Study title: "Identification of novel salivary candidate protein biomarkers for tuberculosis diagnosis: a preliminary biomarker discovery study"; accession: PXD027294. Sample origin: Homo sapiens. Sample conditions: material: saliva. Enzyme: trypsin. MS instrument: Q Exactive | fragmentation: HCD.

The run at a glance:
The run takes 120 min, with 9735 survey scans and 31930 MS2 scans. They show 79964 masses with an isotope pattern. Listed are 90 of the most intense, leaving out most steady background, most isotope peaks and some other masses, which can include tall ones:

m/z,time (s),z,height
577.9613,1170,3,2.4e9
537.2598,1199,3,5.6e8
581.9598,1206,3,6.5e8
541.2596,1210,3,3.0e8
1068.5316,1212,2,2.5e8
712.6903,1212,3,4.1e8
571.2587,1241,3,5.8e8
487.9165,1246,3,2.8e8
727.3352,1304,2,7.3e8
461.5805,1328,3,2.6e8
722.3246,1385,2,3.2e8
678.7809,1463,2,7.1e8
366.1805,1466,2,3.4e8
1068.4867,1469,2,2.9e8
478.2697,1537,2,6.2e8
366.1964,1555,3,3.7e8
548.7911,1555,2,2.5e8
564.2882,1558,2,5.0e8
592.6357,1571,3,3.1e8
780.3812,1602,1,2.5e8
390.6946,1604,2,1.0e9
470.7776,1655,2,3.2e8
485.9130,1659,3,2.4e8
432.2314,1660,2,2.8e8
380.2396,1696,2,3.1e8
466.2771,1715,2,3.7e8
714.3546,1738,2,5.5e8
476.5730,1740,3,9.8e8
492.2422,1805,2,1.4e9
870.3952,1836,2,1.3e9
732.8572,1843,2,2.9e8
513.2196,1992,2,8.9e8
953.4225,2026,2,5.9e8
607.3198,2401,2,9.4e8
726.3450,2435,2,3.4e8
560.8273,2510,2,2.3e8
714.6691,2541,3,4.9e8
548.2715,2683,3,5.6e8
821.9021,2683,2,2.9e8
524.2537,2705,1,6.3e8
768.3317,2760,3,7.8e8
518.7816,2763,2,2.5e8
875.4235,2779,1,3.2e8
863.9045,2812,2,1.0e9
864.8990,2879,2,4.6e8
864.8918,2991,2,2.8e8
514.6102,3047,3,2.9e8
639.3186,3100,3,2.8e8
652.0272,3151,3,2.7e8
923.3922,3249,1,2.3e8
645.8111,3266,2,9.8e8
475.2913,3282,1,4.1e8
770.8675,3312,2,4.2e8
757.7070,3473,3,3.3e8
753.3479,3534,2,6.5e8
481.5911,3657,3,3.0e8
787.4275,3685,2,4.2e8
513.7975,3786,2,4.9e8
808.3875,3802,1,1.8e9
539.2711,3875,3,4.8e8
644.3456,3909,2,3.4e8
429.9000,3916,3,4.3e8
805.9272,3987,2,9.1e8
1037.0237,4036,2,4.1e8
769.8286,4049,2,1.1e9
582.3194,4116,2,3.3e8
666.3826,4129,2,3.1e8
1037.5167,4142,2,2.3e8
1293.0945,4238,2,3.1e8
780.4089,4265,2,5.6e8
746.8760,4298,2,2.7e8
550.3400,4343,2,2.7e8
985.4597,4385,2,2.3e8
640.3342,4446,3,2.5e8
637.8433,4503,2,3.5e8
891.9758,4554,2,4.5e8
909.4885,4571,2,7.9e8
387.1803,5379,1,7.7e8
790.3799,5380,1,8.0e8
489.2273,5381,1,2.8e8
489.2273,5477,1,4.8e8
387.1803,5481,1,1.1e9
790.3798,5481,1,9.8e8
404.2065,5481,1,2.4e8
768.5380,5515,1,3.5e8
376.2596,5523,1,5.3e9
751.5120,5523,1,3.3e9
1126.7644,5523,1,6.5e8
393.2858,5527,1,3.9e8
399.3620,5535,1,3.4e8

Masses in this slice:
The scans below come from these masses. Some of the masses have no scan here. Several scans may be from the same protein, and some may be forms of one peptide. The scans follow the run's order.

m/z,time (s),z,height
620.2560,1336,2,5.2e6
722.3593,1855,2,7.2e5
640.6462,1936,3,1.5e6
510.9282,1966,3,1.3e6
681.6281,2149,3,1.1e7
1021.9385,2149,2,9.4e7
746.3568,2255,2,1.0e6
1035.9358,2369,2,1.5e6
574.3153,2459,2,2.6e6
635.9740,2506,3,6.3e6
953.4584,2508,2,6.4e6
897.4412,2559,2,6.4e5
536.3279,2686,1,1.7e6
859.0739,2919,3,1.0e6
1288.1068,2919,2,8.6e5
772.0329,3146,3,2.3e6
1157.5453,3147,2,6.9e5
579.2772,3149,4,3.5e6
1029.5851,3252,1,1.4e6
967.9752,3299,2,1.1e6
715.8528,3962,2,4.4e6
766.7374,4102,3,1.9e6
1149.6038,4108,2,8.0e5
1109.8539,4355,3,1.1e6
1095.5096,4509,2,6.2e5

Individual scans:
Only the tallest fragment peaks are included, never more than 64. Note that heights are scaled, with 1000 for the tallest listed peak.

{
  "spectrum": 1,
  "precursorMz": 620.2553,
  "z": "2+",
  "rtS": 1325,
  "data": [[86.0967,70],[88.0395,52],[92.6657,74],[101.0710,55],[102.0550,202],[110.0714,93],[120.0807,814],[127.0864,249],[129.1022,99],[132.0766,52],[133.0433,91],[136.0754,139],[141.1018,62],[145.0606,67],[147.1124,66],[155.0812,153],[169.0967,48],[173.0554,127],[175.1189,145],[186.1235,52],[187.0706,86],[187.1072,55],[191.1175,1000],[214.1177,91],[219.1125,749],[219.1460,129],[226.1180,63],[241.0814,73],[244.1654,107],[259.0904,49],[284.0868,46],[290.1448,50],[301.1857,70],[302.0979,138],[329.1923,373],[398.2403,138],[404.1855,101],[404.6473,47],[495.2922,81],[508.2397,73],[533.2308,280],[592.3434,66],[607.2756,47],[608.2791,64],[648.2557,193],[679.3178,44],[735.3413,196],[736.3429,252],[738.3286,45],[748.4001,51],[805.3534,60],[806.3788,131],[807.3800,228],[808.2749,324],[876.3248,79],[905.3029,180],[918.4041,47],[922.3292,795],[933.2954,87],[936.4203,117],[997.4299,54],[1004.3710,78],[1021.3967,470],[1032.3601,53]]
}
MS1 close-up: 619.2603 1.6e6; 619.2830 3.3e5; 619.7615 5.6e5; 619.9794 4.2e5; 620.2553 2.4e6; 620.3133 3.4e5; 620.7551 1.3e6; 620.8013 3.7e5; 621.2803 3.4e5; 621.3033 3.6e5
Match: AFVNC[Carbamidomethyl]DENS[Formyl]R, good
Source protein: Polymeric immunoglobulin receptor (PIGR, P01833)
Annotated peaks: 191.1175 -> a2, 120.0807 -> immonium F, 922.3292 -> y7, 219.1125 -> b2, 1021.3967 -> y8, 533.2308 -> y4, 102.0550 -> immonium E, 648.2557 -> y5, 905.3029 -> y7-17, 175.1189 -> y1, 404.1855 -> y3, 133.0433 -> immonium C(cam), 214.1177 -> internal VN, 1004.3710 -> y8-17, 186.1235 -> internal VN-28, 88.0395 -> immonium D, 290.1448 -> y2, 404.6473 -> y6(2+)

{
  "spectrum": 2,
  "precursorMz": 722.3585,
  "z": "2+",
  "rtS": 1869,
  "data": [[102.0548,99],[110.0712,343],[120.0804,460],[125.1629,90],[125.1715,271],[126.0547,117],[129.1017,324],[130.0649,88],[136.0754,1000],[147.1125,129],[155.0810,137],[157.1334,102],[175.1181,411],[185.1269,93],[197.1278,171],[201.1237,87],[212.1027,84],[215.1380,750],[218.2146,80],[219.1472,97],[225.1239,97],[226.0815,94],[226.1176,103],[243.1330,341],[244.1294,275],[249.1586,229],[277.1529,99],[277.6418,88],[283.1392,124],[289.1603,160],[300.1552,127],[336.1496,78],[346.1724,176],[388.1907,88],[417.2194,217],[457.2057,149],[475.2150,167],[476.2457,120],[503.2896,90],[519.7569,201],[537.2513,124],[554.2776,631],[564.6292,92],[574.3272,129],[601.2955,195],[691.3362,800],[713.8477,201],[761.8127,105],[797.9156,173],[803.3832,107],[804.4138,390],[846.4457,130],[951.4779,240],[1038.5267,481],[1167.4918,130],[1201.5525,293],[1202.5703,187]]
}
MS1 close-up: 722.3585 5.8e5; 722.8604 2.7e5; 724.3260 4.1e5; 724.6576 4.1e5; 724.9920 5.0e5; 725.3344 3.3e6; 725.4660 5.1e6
Match: ELYSFLHHQNR, firm
Source protein: Uridylate-specific endoribonuclease (ENDOU, P21128)
Annotated peaks: 136.0754 -> immonium Y, 691.3362 -> y5, 215.1380 -> a2, 554.2776 -> y4, 1038.5267 -> y8, 120.0804 -> immonium F, 175.1181 -> y1, 804.4138 -> y6, 110.0712 -> immonium H, 243.1330 -> b2, 951.4779 -> y7, 249.1586 -> internal LY-28, 417.2194 -> y3, 713.8477 -> precursor-17(2+), 519.7569 -> y8(2+), 601.2955 -> y9(2+), 346.1724 -> y5(2+), 475.2150 -> b4-18, 289.1603 -> y2, 537.2513 -> y4-17, 476.2457 -> y7(2+), 102.0548 -> a1, 277.1529 -> internal LY, 225.1239 -> b2-18, 388.1907 -> b3-18

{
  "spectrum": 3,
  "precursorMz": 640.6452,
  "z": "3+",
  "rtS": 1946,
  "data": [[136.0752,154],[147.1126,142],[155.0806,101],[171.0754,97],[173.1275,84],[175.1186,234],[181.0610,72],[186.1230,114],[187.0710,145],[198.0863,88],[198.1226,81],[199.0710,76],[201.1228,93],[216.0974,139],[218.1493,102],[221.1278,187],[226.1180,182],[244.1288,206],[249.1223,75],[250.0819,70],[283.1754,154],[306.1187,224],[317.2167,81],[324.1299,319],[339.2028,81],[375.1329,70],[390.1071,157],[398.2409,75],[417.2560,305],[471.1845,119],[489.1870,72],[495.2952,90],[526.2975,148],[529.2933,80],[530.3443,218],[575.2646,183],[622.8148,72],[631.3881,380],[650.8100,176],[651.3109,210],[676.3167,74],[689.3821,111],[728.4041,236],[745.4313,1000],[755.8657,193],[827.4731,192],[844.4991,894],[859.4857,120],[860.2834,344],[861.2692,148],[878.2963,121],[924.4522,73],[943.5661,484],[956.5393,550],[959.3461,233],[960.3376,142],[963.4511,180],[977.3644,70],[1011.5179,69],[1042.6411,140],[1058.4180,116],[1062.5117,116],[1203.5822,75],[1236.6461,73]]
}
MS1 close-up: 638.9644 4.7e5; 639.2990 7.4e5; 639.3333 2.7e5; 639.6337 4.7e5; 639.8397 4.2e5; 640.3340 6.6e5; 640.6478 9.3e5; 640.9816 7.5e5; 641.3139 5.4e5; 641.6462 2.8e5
Match: QSSGENC[Carbamidomethyl]DVVVNTLGK[Carbamidomethyl]R, fair
Source protein: Polymeric immunoglobulin receptor (PIGR, P01833), if the peptide is right
Annotated peaks: 745.4313 -> y6, 844.4991 -> y7, 943.5661 -> y8, 631.3881 -> y5, 860.2834 -> b8-18, 417.2560 -> y3, 728.4041 -> y6-17, 175.1186 -> y1, 959.3461 -> b9-18, 530.3443 -> y4, 827.4731 -> y7-17, 390.1071 -> internal NC[Carbamidomethyl]D, 861.2692 -> b8-17, 187.0710 -> internal GE, 960.3376 -> b9-17, 1042.6411 -> y9, 216.0974 -> b2, 878.2963 -> b8, 471.1845 -> b5-18, 1058.4180 -> b10-18, 198.0863 -> b2-18, 199.0710 -> b2-17, 375.1329 -> internal C[Carbamidomethyl]DV, 977.3644 -> b9

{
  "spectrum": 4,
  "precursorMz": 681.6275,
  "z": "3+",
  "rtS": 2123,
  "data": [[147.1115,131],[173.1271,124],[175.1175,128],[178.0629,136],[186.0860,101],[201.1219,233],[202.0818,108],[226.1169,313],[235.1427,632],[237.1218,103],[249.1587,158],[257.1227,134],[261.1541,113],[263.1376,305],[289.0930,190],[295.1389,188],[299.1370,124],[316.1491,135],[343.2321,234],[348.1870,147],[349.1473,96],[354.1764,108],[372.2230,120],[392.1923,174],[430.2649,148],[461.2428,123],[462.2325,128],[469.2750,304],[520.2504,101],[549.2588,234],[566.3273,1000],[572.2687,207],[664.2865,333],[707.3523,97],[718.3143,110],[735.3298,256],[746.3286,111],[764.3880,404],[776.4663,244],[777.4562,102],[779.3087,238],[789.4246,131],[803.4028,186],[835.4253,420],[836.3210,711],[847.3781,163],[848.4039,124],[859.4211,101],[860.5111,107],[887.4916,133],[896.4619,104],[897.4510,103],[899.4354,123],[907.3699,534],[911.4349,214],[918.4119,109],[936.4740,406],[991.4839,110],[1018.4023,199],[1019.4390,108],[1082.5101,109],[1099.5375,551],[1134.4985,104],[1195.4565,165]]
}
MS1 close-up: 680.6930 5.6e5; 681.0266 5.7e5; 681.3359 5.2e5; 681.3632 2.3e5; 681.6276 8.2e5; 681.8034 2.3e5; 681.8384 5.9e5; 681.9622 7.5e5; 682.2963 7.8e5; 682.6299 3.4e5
Match: LSDAGQYLC[Carbamidomethyl]QAGDDSNSNK, firm
Source protein: Polymeric immunoglobulin receptor (PIGR, P01833)
Annotated peaks: 836.3210 -> y8, 907.3699 -> y9, 664.2865 -> y6, 735.3298 -> b7, 779.3087 -> y7, 549.2588 -> y5, 201.1219 -> b2, 572.2687 -> b6, 1018.4023 -> y10-17, 1195.4565 -> y11, 348.1870 -> y3, 316.1491 -> b3, 257.1227 -> internal AGQ, 147.1115 -> y1, 462.2325 -> y4, 173.1271 -> a2, 848.4039 -> b8, 261.1541 -> y2, 349.1473 -> internal GQY

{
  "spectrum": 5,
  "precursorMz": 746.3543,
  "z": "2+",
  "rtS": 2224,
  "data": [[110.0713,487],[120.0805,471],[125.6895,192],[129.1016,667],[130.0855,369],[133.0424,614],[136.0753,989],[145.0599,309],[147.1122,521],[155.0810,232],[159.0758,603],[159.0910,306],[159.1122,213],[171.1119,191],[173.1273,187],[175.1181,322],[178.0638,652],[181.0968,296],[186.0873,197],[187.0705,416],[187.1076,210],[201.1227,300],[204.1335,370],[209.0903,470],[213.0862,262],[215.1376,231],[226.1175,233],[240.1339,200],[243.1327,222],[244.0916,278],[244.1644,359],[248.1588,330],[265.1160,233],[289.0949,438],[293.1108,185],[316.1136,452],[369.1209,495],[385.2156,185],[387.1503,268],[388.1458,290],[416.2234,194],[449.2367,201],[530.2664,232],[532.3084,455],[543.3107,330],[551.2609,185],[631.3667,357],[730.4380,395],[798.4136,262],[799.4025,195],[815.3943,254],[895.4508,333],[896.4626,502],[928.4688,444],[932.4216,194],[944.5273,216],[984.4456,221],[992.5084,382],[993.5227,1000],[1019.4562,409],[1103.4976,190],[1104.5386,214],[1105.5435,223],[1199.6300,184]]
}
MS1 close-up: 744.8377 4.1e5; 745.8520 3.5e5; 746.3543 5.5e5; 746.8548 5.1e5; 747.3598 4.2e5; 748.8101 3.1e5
Match: SGENC[Carbamidomethyl]DVVVNTLGK, good
Source protein: Polymeric immunoglobulin receptor (PIGR, P01833)
Annotated peaks: 129.1016 -> y1-18, 133.0424 -> immonium C(cam), 147.1122 -> y1, 532.3084 -> y5, 730.4380 -> y7, 204.1335 -> y2, 130.0855 -> y1-17, 631.3667 -> y6, 145.0599 -> b2, 388.1458 -> b4, 944.5273 -> y9, 187.1076 -> y2-17

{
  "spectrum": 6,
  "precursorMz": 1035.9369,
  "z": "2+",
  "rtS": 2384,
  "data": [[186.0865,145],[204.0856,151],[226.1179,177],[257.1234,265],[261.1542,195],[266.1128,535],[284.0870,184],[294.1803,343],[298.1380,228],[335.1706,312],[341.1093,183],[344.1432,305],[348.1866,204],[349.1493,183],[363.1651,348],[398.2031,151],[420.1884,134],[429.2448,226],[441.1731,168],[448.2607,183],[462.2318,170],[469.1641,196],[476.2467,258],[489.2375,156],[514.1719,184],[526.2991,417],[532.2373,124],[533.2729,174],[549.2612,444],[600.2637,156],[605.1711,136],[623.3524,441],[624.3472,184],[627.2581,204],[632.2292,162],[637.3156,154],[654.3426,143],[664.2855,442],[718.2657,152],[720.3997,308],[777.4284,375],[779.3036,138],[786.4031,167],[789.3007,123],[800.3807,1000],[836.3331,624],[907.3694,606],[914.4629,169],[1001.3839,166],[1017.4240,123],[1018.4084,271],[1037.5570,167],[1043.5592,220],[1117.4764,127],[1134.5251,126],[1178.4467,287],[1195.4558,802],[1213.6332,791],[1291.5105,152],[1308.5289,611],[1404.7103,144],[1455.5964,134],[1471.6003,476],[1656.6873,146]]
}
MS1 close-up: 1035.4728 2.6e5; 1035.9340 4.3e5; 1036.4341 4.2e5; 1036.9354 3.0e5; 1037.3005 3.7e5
Compared with scan 4, this peptide measures about 28.00 Da heavier. The peaks in common include that scan's y3, y4, y5, y6, y7, y8, y9 and y11. Moved by the same mass: that scan's b3 to 344.1432, b6 to 600.2637.
Match: LS[Formyl]DAGQYLC[Carbamidomethyl]QAGDDSNSNK, fair; [Formyl]-LSDAGQYLC[Carbamidomethyl]QAGDDSNSNK, speculative
Source protein: Polymeric immunoglobulin receptor (PIGR, P01833)
Annotated peaks (best match): 1195.4558 -> y11, 836.3331 -> y8, 1308.5289 -> y12, 907.3694 -> y9, 1471.6003 -> y13, 549.2612 -> y5, 664.2855 -> y6, 344.1432 -> b3, 1178.4467 -> y11-17, 1018.4084 -> y10-17, 257.1234 -> internal AGQ, 348.1866 -> y3, 261.1542 -> y2, 349.1493 -> internal GQY, 462.2318 -> y4, 600.2637 -> b6, 1291.5105 -> y12-17, 1656.6873 -> y15, 779.3036 -> y7, 420.1884 -> internal AGQY, 532.2373 -> y5-17, 1017.4240 -> y10-18

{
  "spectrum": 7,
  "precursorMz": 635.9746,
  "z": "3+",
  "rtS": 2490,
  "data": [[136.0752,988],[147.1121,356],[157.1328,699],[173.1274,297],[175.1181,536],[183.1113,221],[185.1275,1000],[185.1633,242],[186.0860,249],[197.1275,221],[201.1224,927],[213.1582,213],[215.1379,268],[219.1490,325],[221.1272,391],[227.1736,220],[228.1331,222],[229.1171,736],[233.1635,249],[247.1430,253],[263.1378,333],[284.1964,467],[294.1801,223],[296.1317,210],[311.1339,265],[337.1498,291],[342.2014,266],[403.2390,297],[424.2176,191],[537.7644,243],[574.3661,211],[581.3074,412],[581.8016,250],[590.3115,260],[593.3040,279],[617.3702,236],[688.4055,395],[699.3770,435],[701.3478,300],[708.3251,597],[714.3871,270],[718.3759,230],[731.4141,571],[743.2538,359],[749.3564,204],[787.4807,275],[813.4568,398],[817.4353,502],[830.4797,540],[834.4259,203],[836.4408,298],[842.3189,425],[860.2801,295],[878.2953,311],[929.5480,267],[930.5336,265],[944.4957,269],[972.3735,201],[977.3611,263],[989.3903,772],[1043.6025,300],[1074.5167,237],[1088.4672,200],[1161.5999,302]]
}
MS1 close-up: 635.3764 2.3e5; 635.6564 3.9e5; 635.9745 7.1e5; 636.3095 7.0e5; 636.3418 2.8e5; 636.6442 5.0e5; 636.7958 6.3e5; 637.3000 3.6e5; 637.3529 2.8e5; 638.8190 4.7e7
Match: QSSGENC[Carbamidomethyl]DVVVNTLGK[Carbamyl]R, tentative
Source protein: Polymeric immunoglobulin receptor (PIGR, P01833), if the peptide is right
Annotated peaks: 731.4141 -> y6, 830.4797 -> y7, 175.1181 -> y1, 813.4568 -> y7-17, 878.2953 -> b8, 403.2390 -> y3, 860.2801 -> b8-18, 714.3871 -> y6-17, 929.5480 -> y8, 977.3611 -> b9, 617.3702 -> y5

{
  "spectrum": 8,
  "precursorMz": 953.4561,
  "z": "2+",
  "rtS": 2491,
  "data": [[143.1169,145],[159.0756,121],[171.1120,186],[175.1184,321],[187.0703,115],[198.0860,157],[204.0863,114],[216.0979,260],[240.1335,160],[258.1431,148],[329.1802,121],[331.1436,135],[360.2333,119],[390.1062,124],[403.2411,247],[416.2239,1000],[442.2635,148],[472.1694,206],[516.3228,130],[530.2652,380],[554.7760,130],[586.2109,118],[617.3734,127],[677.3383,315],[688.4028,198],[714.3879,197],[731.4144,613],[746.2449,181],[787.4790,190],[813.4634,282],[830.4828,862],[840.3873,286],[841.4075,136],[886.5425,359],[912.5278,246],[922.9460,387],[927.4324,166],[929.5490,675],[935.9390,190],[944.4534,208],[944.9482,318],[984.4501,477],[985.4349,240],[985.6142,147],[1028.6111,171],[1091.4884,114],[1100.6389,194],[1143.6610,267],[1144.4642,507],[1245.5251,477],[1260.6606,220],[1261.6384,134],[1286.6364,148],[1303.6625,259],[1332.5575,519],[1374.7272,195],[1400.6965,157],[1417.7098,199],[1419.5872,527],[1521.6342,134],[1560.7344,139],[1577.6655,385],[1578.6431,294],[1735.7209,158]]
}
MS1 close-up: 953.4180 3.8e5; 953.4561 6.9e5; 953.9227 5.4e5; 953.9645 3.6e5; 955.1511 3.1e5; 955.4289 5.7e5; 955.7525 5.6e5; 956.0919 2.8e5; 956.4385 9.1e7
Match: QSSGENC[Carbamidomethyl]DVVVNTLGK[Carbamyl]R, good
Source protein: Polymeric immunoglobulin receptor (PIGR, P01833)
Annotated peaks: 830.4828 -> y7, 929.5490 -> y8, 731.4144 -> y6, 175.1184 -> y1, 944.9482 -> precursor-17(2+), 813.4634 -> y7-17, 1143.6610 -> y10, 216.0979 -> b2, 1303.6625 -> y11, 403.2411 -> y3, 912.5278 -> y8-17, 944.4534 -> precursor-18(2+), 472.1694 -> b5-17, 1417.7098 -> y12, 714.3879 -> y6-17, 746.2449 -> b7-17, 1028.6111 -> y9, 1400.6965 -> y12-17, 198.0860 -> b2-18, 1286.6364 -> y11-17, 516.3228 -> y4, 617.3734 -> y5, 390.1062 -> internal NC[Carbamidomethyl]D, 329.1802 -> internal NTL, 586.2109 -> b6-17

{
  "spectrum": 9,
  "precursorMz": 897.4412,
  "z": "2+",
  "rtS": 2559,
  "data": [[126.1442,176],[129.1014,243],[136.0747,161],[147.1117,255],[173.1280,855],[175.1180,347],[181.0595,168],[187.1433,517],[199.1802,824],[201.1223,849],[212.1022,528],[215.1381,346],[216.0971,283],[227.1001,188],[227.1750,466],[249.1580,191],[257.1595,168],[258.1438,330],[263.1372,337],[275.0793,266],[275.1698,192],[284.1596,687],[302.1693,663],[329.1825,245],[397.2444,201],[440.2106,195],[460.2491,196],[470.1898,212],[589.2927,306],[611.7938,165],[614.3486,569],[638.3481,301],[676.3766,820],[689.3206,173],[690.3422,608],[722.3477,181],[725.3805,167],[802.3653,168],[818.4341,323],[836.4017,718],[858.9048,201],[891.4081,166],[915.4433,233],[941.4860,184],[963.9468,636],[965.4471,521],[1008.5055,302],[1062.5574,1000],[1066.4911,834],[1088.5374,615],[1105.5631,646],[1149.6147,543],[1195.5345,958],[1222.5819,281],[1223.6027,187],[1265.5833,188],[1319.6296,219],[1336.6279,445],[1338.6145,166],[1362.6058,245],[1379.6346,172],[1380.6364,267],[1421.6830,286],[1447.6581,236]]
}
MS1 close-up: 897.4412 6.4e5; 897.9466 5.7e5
Match: TVTINC[Carbamidomethyl]PFK[Carbamyl]TENAQK, good
Source protein: Polymeric immunoglobulin receptor (PIGR, P01833)
Annotated peaks: 173.1280 -> a2, 201.1223 -> b2, 284.1596 -> b3-18, 302.1693 -> b3, 1105.5631 -> y9, 1088.5374 -> y9-17, 690.3422 -> y6, 258.1438 -> y2-17, 589.2927 -> y5, 1008.5055 -> y8, 1380.6364 -> y11 13C, 147.1117 -> y1, 329.1825 -> y3-17, 1362.6058 -> y11-17, 129.1014 -> y1-18, 915.4433 -> b8-18, 397.2444 -> b4-18, 460.2491 -> y4, 275.1698 -> y2, 1265.5833 -> y10, 689.3206 -> b6, 1379.6346 -> y11, 257.1595 -> y2-18

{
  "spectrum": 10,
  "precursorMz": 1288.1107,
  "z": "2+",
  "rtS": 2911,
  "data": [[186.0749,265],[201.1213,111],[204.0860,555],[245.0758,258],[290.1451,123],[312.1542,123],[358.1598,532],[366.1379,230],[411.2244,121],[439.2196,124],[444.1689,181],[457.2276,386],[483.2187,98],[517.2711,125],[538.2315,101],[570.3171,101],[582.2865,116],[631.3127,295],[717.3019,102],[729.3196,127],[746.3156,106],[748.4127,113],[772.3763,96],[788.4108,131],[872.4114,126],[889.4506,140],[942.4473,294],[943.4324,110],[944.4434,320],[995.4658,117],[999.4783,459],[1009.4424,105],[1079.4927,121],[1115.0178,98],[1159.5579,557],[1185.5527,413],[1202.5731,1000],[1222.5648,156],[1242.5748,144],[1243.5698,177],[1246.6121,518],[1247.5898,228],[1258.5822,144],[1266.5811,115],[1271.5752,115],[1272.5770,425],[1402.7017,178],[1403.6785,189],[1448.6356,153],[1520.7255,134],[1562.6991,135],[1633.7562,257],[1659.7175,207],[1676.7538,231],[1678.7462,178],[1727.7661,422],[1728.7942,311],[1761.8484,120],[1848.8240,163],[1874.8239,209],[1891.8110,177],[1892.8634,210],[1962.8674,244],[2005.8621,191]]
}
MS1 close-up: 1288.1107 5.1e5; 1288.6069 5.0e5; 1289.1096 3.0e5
Match: EDIVLNSQNC[Carbamidomethyl]ISPSETR[Deamidated]NQVDR, good
Source protein: Uridylate-specific endoribonuclease (ENDOU, P21128)
Annotated peaks: 1202.5731 -> y10, 358.1598 -> b3, 1272.5770 -> y11-17, 1185.5527 -> y10-17, 457.2276 -> b4, 631.3127 -> y5, 245.0758 -> b2, 1676.7538 -> y14, 1874.8239 -> y16-17, 1659.7175 -> y14-17, 2005.8621 -> y17, 1402.7017 -> y12, 889.4506 -> y7, 1562.6991 -> y13, 788.4108 -> y6, 872.4114 -> y7-17, 517.2711 -> y4, 439.2196 -> b4-18, 290.1451 -> y2, 995.4658 -> b9-18, 1271.5752 -> y11-18, 570.3171 -> b5

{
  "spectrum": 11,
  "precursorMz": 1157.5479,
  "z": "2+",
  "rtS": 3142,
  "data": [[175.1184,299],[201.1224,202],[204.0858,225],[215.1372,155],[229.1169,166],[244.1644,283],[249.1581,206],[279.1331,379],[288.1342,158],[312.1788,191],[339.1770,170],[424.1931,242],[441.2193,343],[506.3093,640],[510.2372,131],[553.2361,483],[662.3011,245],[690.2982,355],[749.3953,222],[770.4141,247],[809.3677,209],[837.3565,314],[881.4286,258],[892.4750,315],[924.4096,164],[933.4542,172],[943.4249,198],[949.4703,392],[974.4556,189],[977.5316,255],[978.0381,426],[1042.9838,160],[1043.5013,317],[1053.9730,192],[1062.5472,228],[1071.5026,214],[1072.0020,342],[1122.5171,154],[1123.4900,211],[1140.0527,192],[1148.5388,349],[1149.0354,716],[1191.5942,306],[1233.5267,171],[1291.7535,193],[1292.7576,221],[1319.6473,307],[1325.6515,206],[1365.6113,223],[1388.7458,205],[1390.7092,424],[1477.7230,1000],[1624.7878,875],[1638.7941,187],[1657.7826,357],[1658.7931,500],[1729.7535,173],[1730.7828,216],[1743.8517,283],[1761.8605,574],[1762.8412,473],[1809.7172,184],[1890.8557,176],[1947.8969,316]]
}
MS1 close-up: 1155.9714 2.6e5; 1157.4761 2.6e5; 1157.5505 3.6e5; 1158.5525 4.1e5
Match: ATGHGEHFSAQELAEQDAFLR, firm
Source protein: Uridylate-specific endoribonuclease (ENDOU, P21128)
Annotated peaks: 1477.7230 -> y13, 1624.7878 -> y14, 1149.0354 -> precursor-17(2+), 506.3093 -> y4, 1761.8605 -> y15, 553.2361 -> b6, 1390.7092 -> y12, 949.4703 -> y8, 690.2982 -> b7, 1148.5388 -> precursor-18(2+), 1072.0020 -> y19(2+) 13C, 1947.8969 -> y17, 837.3565 -> b8, 1319.6473 -> y11, 1191.5942 -> y10, 175.1184 -> y1, 1743.8517 -> y15-18, 881.4286 -> y15(2+), 662.3011 -> a7, 424.1931 -> b5, 1062.5472 -> y9, 1365.6113 -> b13, 749.3953 -> y6, 1071.5026 -> y19(2+), 1123.4900 -> b11, 809.3677 -> a8, 974.4556 -> y17(2+), 924.4096 -> b9, 1042.9838 -> y18(2+)

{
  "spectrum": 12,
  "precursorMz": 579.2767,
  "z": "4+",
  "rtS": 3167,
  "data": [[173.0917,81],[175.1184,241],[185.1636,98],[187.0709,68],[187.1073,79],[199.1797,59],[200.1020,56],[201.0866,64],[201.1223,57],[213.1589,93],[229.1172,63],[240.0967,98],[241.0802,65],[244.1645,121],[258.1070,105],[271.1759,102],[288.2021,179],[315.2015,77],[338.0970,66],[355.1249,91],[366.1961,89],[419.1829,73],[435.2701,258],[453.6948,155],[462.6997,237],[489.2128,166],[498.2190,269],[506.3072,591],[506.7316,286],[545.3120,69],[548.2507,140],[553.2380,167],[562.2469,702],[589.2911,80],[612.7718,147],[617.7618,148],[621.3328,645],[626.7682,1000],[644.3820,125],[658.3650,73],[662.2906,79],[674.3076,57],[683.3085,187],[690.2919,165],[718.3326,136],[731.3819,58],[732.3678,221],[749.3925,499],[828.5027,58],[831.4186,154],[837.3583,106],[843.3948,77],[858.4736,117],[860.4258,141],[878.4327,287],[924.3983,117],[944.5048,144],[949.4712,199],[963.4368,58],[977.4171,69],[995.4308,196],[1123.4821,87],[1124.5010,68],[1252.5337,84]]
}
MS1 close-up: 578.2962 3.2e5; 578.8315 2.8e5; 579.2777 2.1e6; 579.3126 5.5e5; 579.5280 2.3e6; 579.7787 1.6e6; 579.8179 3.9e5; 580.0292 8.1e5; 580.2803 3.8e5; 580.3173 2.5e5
The same neutral mass as scan 11, at another charge and at about the same time. The peaks in common include scan 11's b7, b8, b9, b11, y1, y4, y6 and y8.
Match: ATGHGEHFSAQELAEQDAFLR, firm
Source protein: Uridylate-specific endoribonuclease (ENDOU, P21128)
Annotated peaks: 626.7682 -> b12(2+), 562.2469 -> b11(2+), 621.3328 -> y5, 506.3072 -> y4, 749.3925 -> y6, 878.4327 -> y7, 498.2190 -> b10(2+), 435.2701 -> y3, 175.1184 -> y1, 462.6997 -> b9(2+), 732.3678 -> y6-17, 949.4712 -> y8, 995.4308 -> b10, 683.3085 -> b13(2+), 288.2021 -> y2, 553.2380 -> b6, 489.2128 -> b10-18(2+), 690.2919 -> b7, 453.6948 -> b9-18(2+), 617.7618 -> b12-18(2+), 860.4258 -> y7-18, 924.3983 -> b9, 837.3583 -> b8, 258.1070 -> internal QE, 271.1759 -> y2-17, 240.0967 -> internal QE-18, 366.1961 -> y6-18(2+), 1123.4821 -> b11, 1252.5337 -> b12, 173.0917 -> b2, 419.1829 -> b8(2+), 977.4171 -> b10-18, 187.0709 -> internal GE, 201.0866 -> internal AE, 731.3819 -> y6-18, 674.3076 -> b13-18(2+), 200.1020 -> internal AQ

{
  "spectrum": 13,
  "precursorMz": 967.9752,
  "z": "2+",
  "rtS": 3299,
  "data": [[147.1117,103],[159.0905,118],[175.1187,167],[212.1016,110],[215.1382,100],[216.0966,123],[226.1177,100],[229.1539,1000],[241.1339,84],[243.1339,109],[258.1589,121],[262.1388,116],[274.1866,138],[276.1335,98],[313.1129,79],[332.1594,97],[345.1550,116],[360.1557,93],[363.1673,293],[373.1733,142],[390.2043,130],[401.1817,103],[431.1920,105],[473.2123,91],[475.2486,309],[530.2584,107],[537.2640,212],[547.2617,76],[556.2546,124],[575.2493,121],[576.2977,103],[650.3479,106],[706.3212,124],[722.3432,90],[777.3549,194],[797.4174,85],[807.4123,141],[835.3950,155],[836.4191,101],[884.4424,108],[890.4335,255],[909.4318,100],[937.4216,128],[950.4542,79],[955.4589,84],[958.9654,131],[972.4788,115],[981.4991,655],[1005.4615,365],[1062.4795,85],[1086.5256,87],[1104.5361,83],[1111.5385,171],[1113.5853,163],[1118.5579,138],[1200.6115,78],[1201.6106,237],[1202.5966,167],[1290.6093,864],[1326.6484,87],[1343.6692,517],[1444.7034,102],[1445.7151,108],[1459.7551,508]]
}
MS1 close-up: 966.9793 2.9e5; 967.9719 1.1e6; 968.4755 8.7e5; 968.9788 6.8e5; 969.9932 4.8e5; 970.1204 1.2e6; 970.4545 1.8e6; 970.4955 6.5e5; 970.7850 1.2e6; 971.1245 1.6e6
Match: QSFQTPQHPSFLFQDK, firm
Source protein: Galectin-3-binding protein (LGALS3BP, Q08380)
Annotated peaks: 981.4991 -> y8, 1343.6692 -> y11, 363.1673 -> b3, 537.2640 -> y4, 373.1733 -> y3-17, 1118.5579 -> y9, 958.9654 -> precursor-18(2+), 937.4216 -> b8-17, 216.0966 -> b2, 575.2493 -> b5-17, 262.1388 -> y2, 345.1550 -> b3-18, 1445.7151 -> y12 13C, 884.4424 -> y7, 650.3479 -> y5, 147.1117 -> y1, 1444.7034 -> y12, 332.1594 -> internal PSF, 473.2123 -> b4-18, 1326.6484 -> y11-17, 797.4174 -> y6, 547.2617 -> internal PQHPS

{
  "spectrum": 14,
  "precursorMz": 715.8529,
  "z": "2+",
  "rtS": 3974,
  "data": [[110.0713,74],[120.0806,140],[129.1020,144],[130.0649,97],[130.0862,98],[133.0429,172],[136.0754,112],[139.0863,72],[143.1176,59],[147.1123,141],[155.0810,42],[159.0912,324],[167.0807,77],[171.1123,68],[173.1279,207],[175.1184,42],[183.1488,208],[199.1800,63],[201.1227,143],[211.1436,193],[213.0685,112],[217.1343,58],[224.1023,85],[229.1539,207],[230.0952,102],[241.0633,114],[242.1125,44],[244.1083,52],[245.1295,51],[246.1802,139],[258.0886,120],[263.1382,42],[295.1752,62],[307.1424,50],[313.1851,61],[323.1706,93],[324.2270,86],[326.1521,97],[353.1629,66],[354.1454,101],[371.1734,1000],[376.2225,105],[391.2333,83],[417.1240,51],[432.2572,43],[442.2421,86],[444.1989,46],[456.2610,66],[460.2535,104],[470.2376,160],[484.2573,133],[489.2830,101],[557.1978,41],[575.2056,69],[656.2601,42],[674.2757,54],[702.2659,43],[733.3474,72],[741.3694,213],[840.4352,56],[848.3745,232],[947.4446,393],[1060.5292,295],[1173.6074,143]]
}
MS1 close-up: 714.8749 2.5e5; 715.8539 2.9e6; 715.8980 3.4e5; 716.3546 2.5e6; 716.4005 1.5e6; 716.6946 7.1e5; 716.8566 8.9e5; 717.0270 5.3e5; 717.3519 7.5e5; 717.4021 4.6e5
Match: C[Carbamidomethyl]PLLVDS[Formyl]EGWVK, good
Source protein: Polymeric immunoglobulin receptor (PIGR, P01833)
Annotated peaks: 371.1734 -> b3, 947.4446 -> y8, 159.0912 -> immonium W, 1060.5292 -> y9, 848.3745 -> y7, 183.1488 -> internal PL-28, 229.1539 -> y2-17, 211.1436 -> internal PL, 133.0429 -> a1, 129.1020 -> y1-18, 1173.6074 -> y10, 147.1123 -> y1, 246.1802 -> y2, 484.2573 -> b4, 258.0886 -> b2, 230.0952 -> a2, 489.2830 -> y4, 130.0862 -> y1-17, 324.2270 -> internal PLL, 733.3474 -> y6, 456.2610 -> a4, 353.1629 -> b3-18, 244.1083 -> internal GW, 417.1240 -> internal DS[Formyl]EG, 432.2572 -> y3

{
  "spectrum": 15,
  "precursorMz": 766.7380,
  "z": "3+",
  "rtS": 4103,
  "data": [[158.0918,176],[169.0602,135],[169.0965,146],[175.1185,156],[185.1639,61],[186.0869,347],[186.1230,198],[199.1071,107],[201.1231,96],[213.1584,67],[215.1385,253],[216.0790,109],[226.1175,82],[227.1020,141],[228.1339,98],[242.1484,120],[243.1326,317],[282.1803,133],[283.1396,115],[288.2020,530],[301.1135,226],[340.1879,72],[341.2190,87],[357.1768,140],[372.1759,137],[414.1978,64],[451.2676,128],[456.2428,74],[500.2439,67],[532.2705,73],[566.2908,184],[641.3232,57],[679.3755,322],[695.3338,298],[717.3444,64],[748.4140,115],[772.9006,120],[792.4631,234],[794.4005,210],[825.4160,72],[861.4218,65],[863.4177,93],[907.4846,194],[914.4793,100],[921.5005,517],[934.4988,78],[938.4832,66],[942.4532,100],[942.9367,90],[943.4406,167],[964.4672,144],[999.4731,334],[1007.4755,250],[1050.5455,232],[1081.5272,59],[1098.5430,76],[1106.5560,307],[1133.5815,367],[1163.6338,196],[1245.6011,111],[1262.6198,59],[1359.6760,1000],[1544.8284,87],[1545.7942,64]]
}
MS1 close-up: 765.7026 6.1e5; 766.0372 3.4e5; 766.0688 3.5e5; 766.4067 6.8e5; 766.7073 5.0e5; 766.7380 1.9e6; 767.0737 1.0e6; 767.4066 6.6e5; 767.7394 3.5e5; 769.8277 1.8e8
Match: NADLQVLK[Carbamidomethyl]PEPELVYEDLR, good
Source protein: Polymeric immunoglobulin receptor (PIGR, P01833)
Annotated peaks: 1359.6760 -> y11, 288.2020 -> y2, 1133.5815 -> y9, 186.0869 -> b2, 243.1326 -> internal EL, 695.3338 -> y5, 215.1385 -> internal EL-28, 301.1135 -> b3, 794.4005 -> y6, 907.4846 -> y7, 158.0918 -> a2, 175.1185 -> y1, 227.1020 -> internal PE, 357.1768 -> internal DLQ, 169.0602 -> b2-17, 772.9006 -> y12(2+), 242.1484 -> internal LQ, 1245.6011 -> y10-17, 199.1071 -> internal PE-28, 228.1339 -> internal QV, 341.2190 -> internal LQV, 934.4988 -> y15-17(2+), 456.2428 -> internal DLQV, 532.2705 -> y4, 340.1879 -> internal PEL, 213.1584 -> internal VL, 414.1978 -> b4, 185.1639 -> internal VL-28, 1262.6198 -> y10, 641.3232 -> b6

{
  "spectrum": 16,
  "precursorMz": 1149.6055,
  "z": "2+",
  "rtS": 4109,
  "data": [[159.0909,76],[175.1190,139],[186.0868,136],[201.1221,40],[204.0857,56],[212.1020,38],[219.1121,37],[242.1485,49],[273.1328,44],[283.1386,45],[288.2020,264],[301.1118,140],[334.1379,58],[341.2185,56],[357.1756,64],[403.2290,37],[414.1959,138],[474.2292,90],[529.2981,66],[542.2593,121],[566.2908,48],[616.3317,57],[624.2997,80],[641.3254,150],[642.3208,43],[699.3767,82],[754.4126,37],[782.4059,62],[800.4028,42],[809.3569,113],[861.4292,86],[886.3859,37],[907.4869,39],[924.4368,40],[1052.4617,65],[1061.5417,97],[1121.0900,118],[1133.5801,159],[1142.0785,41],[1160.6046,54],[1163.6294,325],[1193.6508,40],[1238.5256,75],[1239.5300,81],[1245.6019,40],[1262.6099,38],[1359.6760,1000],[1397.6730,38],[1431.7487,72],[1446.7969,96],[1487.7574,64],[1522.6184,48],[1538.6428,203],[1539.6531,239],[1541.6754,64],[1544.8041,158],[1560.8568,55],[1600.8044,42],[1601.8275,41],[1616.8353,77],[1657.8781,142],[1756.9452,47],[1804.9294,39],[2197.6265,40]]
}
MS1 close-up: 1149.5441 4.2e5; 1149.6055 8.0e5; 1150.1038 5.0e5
Same neutral mass as scan 15, at another charge and at about the same time. Recurring here: scan 15's b4, b6, y1, y2, y7, y9, y10 and y11.
Match: NADLQVLK[Carbamidomethyl]PEPELVYEDLR, good
Source protein: Polymeric immunoglobulin receptor (PIGR, P01833)
Annotated peaks: 1359.6760 -> y11, 288.2020 -> y2, 1133.5801 -> y9, 1544.8041 -> y12, 641.3254 -> b6, 1657.8781 -> y13, 301.1118 -> b3, 175.1190 -> y1, 414.1959 -> b4, 186.0868 -> b2, 542.2593 -> b5, 624.2997 -> b6-17, 1487.7574 -> b13-17, 357.1756 -> internal DLQ, 341.2185 -> internal LQV, 242.1485 -> internal LQ, 1756.9452 -> y14, 1245.6019 -> y10-17, 907.4869 -> y7, 1262.6099 -> y10, 754.4126 -> b7, 403.2290 -> y3

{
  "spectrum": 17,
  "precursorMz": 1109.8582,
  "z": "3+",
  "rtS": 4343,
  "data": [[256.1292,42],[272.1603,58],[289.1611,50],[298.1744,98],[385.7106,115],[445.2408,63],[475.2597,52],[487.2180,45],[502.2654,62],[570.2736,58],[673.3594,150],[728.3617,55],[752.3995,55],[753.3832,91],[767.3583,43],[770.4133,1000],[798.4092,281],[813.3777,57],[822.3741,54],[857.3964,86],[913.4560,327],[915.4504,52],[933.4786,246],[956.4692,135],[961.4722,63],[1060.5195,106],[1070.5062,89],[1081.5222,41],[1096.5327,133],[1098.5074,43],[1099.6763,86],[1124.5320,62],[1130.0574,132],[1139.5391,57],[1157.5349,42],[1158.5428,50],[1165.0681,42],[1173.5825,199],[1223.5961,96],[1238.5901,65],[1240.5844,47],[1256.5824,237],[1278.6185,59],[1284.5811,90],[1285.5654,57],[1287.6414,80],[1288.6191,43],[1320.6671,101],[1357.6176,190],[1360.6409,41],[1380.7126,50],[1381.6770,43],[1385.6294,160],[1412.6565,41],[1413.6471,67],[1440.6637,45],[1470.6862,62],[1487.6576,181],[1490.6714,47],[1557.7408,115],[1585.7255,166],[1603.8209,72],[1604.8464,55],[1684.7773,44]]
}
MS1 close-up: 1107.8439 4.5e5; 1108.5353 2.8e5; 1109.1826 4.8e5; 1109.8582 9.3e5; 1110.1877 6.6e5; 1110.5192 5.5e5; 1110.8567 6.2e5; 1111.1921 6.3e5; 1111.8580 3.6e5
Match: no confident match

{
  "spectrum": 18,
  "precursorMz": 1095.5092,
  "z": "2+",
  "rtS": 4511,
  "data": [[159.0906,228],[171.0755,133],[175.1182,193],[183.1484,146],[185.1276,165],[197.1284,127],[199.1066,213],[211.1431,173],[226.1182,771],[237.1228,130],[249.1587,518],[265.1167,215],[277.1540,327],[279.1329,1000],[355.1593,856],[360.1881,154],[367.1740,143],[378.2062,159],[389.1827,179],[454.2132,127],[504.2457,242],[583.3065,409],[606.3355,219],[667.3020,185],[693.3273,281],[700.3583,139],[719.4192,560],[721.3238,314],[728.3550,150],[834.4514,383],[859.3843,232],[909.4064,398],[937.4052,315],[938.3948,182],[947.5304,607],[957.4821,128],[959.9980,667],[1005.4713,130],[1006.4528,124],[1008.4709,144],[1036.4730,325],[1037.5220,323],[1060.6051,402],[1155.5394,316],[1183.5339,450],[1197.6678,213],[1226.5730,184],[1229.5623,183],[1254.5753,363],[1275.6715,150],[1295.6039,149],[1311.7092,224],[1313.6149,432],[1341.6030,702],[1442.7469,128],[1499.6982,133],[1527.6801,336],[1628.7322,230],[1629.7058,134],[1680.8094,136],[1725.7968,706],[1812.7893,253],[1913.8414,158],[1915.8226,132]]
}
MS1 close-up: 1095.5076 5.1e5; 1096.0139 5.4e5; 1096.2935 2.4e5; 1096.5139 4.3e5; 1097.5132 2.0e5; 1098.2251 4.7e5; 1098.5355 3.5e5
Match: IYTSPTWS[Formyl]AFVTDSSWSAR, speculative; IYTSPTWSAFVTDSSWS[Formyl]AR, speculative; IYTSPTWSAFVTDS[Formyl]SWSAR, speculative; IYTSPTWSAFVTDSS[Formyl]WSAR, speculative
Source protein: Galectin-3-binding protein (LGALS3BP, Q08380), if the peptide is right
Annotated peaks (best match): 1725.7968 -> y15, 1341.6030 -> y12, 249.1587 -> a2, 909.4064 -> y8, 1527.6801 -> y13, 277.1540 -> b2, 1155.5394 -> y10, 693.3273 -> y6, 1812.7893 -> y16, 1628.7322 -> y14, 159.0906 -> immonium W, 175.1182 -> y1, 1226.5730 -> y11, 378.2062 -> b3, 1913.8414 -> y17, 360.1881 -> b3-18, 1008.4709 -> y9

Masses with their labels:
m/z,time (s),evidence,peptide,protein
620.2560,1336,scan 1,AFVNC[Carbamidomethyl]DENS[Formyl]R,PIGR
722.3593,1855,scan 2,ELYSFLHHQNR,ENDOU
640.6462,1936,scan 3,QSSGENC[Carbamidomethyl]DVVVNTLGK[Carbamidomethyl]R (uncertain),"PIGR, if the peptide is right"
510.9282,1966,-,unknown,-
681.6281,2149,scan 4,LSDAGQYLC[Carbamidomethyl]QAGDDSNSNK,PIGR
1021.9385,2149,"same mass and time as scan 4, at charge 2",LSDAGQYLC[Carbamidomethyl]QAGDDSNSNK,PIGR
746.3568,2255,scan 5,SGENC[Carbamidomethyl]DVVVNTLGK,PIGR
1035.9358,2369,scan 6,LS[Formyl]DAGQYLC[Carbamidomethyl]QAGDDSNSNK (site uncertain),PIGR
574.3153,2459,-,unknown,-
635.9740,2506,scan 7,QSSGENC[Carbamidomethyl]DVVVNTLGK[Carbamyl]R (only a guess),"PIGR, if the peptide is right"
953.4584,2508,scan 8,QSSGENC[Carbamidomethyl]DVVVNTLGK[Carbamyl]R,PIGR
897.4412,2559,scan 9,TVTINC[Carbamidomethyl]PFK[Carbamyl]TENAQK,PIGR
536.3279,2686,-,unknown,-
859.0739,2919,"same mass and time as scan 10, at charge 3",EDIVLNSQNC[Carbamidomethyl]ISPSETR[Deamidated]NQVDR,ENDOU
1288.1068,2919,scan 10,EDIVLNSQNC[Carbamidomethyl]ISPSETR[Deamidated]NQVDR,ENDOU
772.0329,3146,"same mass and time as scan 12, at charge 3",ATGHGEHFSAQELAEQDAFLR,ENDOU
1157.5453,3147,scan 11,ATGHGEHFSAQELAEQDAFLR,ENDOU
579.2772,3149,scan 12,ATGHGEHFSAQELAEQDAFLR,ENDOU
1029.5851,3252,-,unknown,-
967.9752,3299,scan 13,QSFQTPQHPSFLFQDK,LGALS3BP
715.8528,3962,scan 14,C[Carbamidomethyl]PLLVDS[Formyl]EGWVK,PIGR
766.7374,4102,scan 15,NADLQVLK[Carbamidomethyl]PEPELVYEDLR,PIGR
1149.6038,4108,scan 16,NADLQVLK[Carbamidomethyl]PEPELVYEDLR,PIGR
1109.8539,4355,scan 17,unknown,-
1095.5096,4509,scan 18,IYTSPTWS[Formyl]AFVTDSSWSAR (only a guess),"LGALS3BP, if the peptide is right"

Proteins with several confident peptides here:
- Scans 1, 4, 5, 6, 8, 9, 14, 15 and 16: 7 peptides of Polymeric immunoglobulin receptor (PIGR, P01833). These scans cover residues 147-161, 212-230, 232-250, 273-289, 395-406 and 516-525 of its 764 residues. Scans 3 and 7 may belong here too.
- Scans 2, 10, 11 and 12: 3 peptides of Uridylate-specific endoribonuclease (ENDOU, P21128). These scans cover residues 159-180, 212-232 and 242-252 of its 410 residues.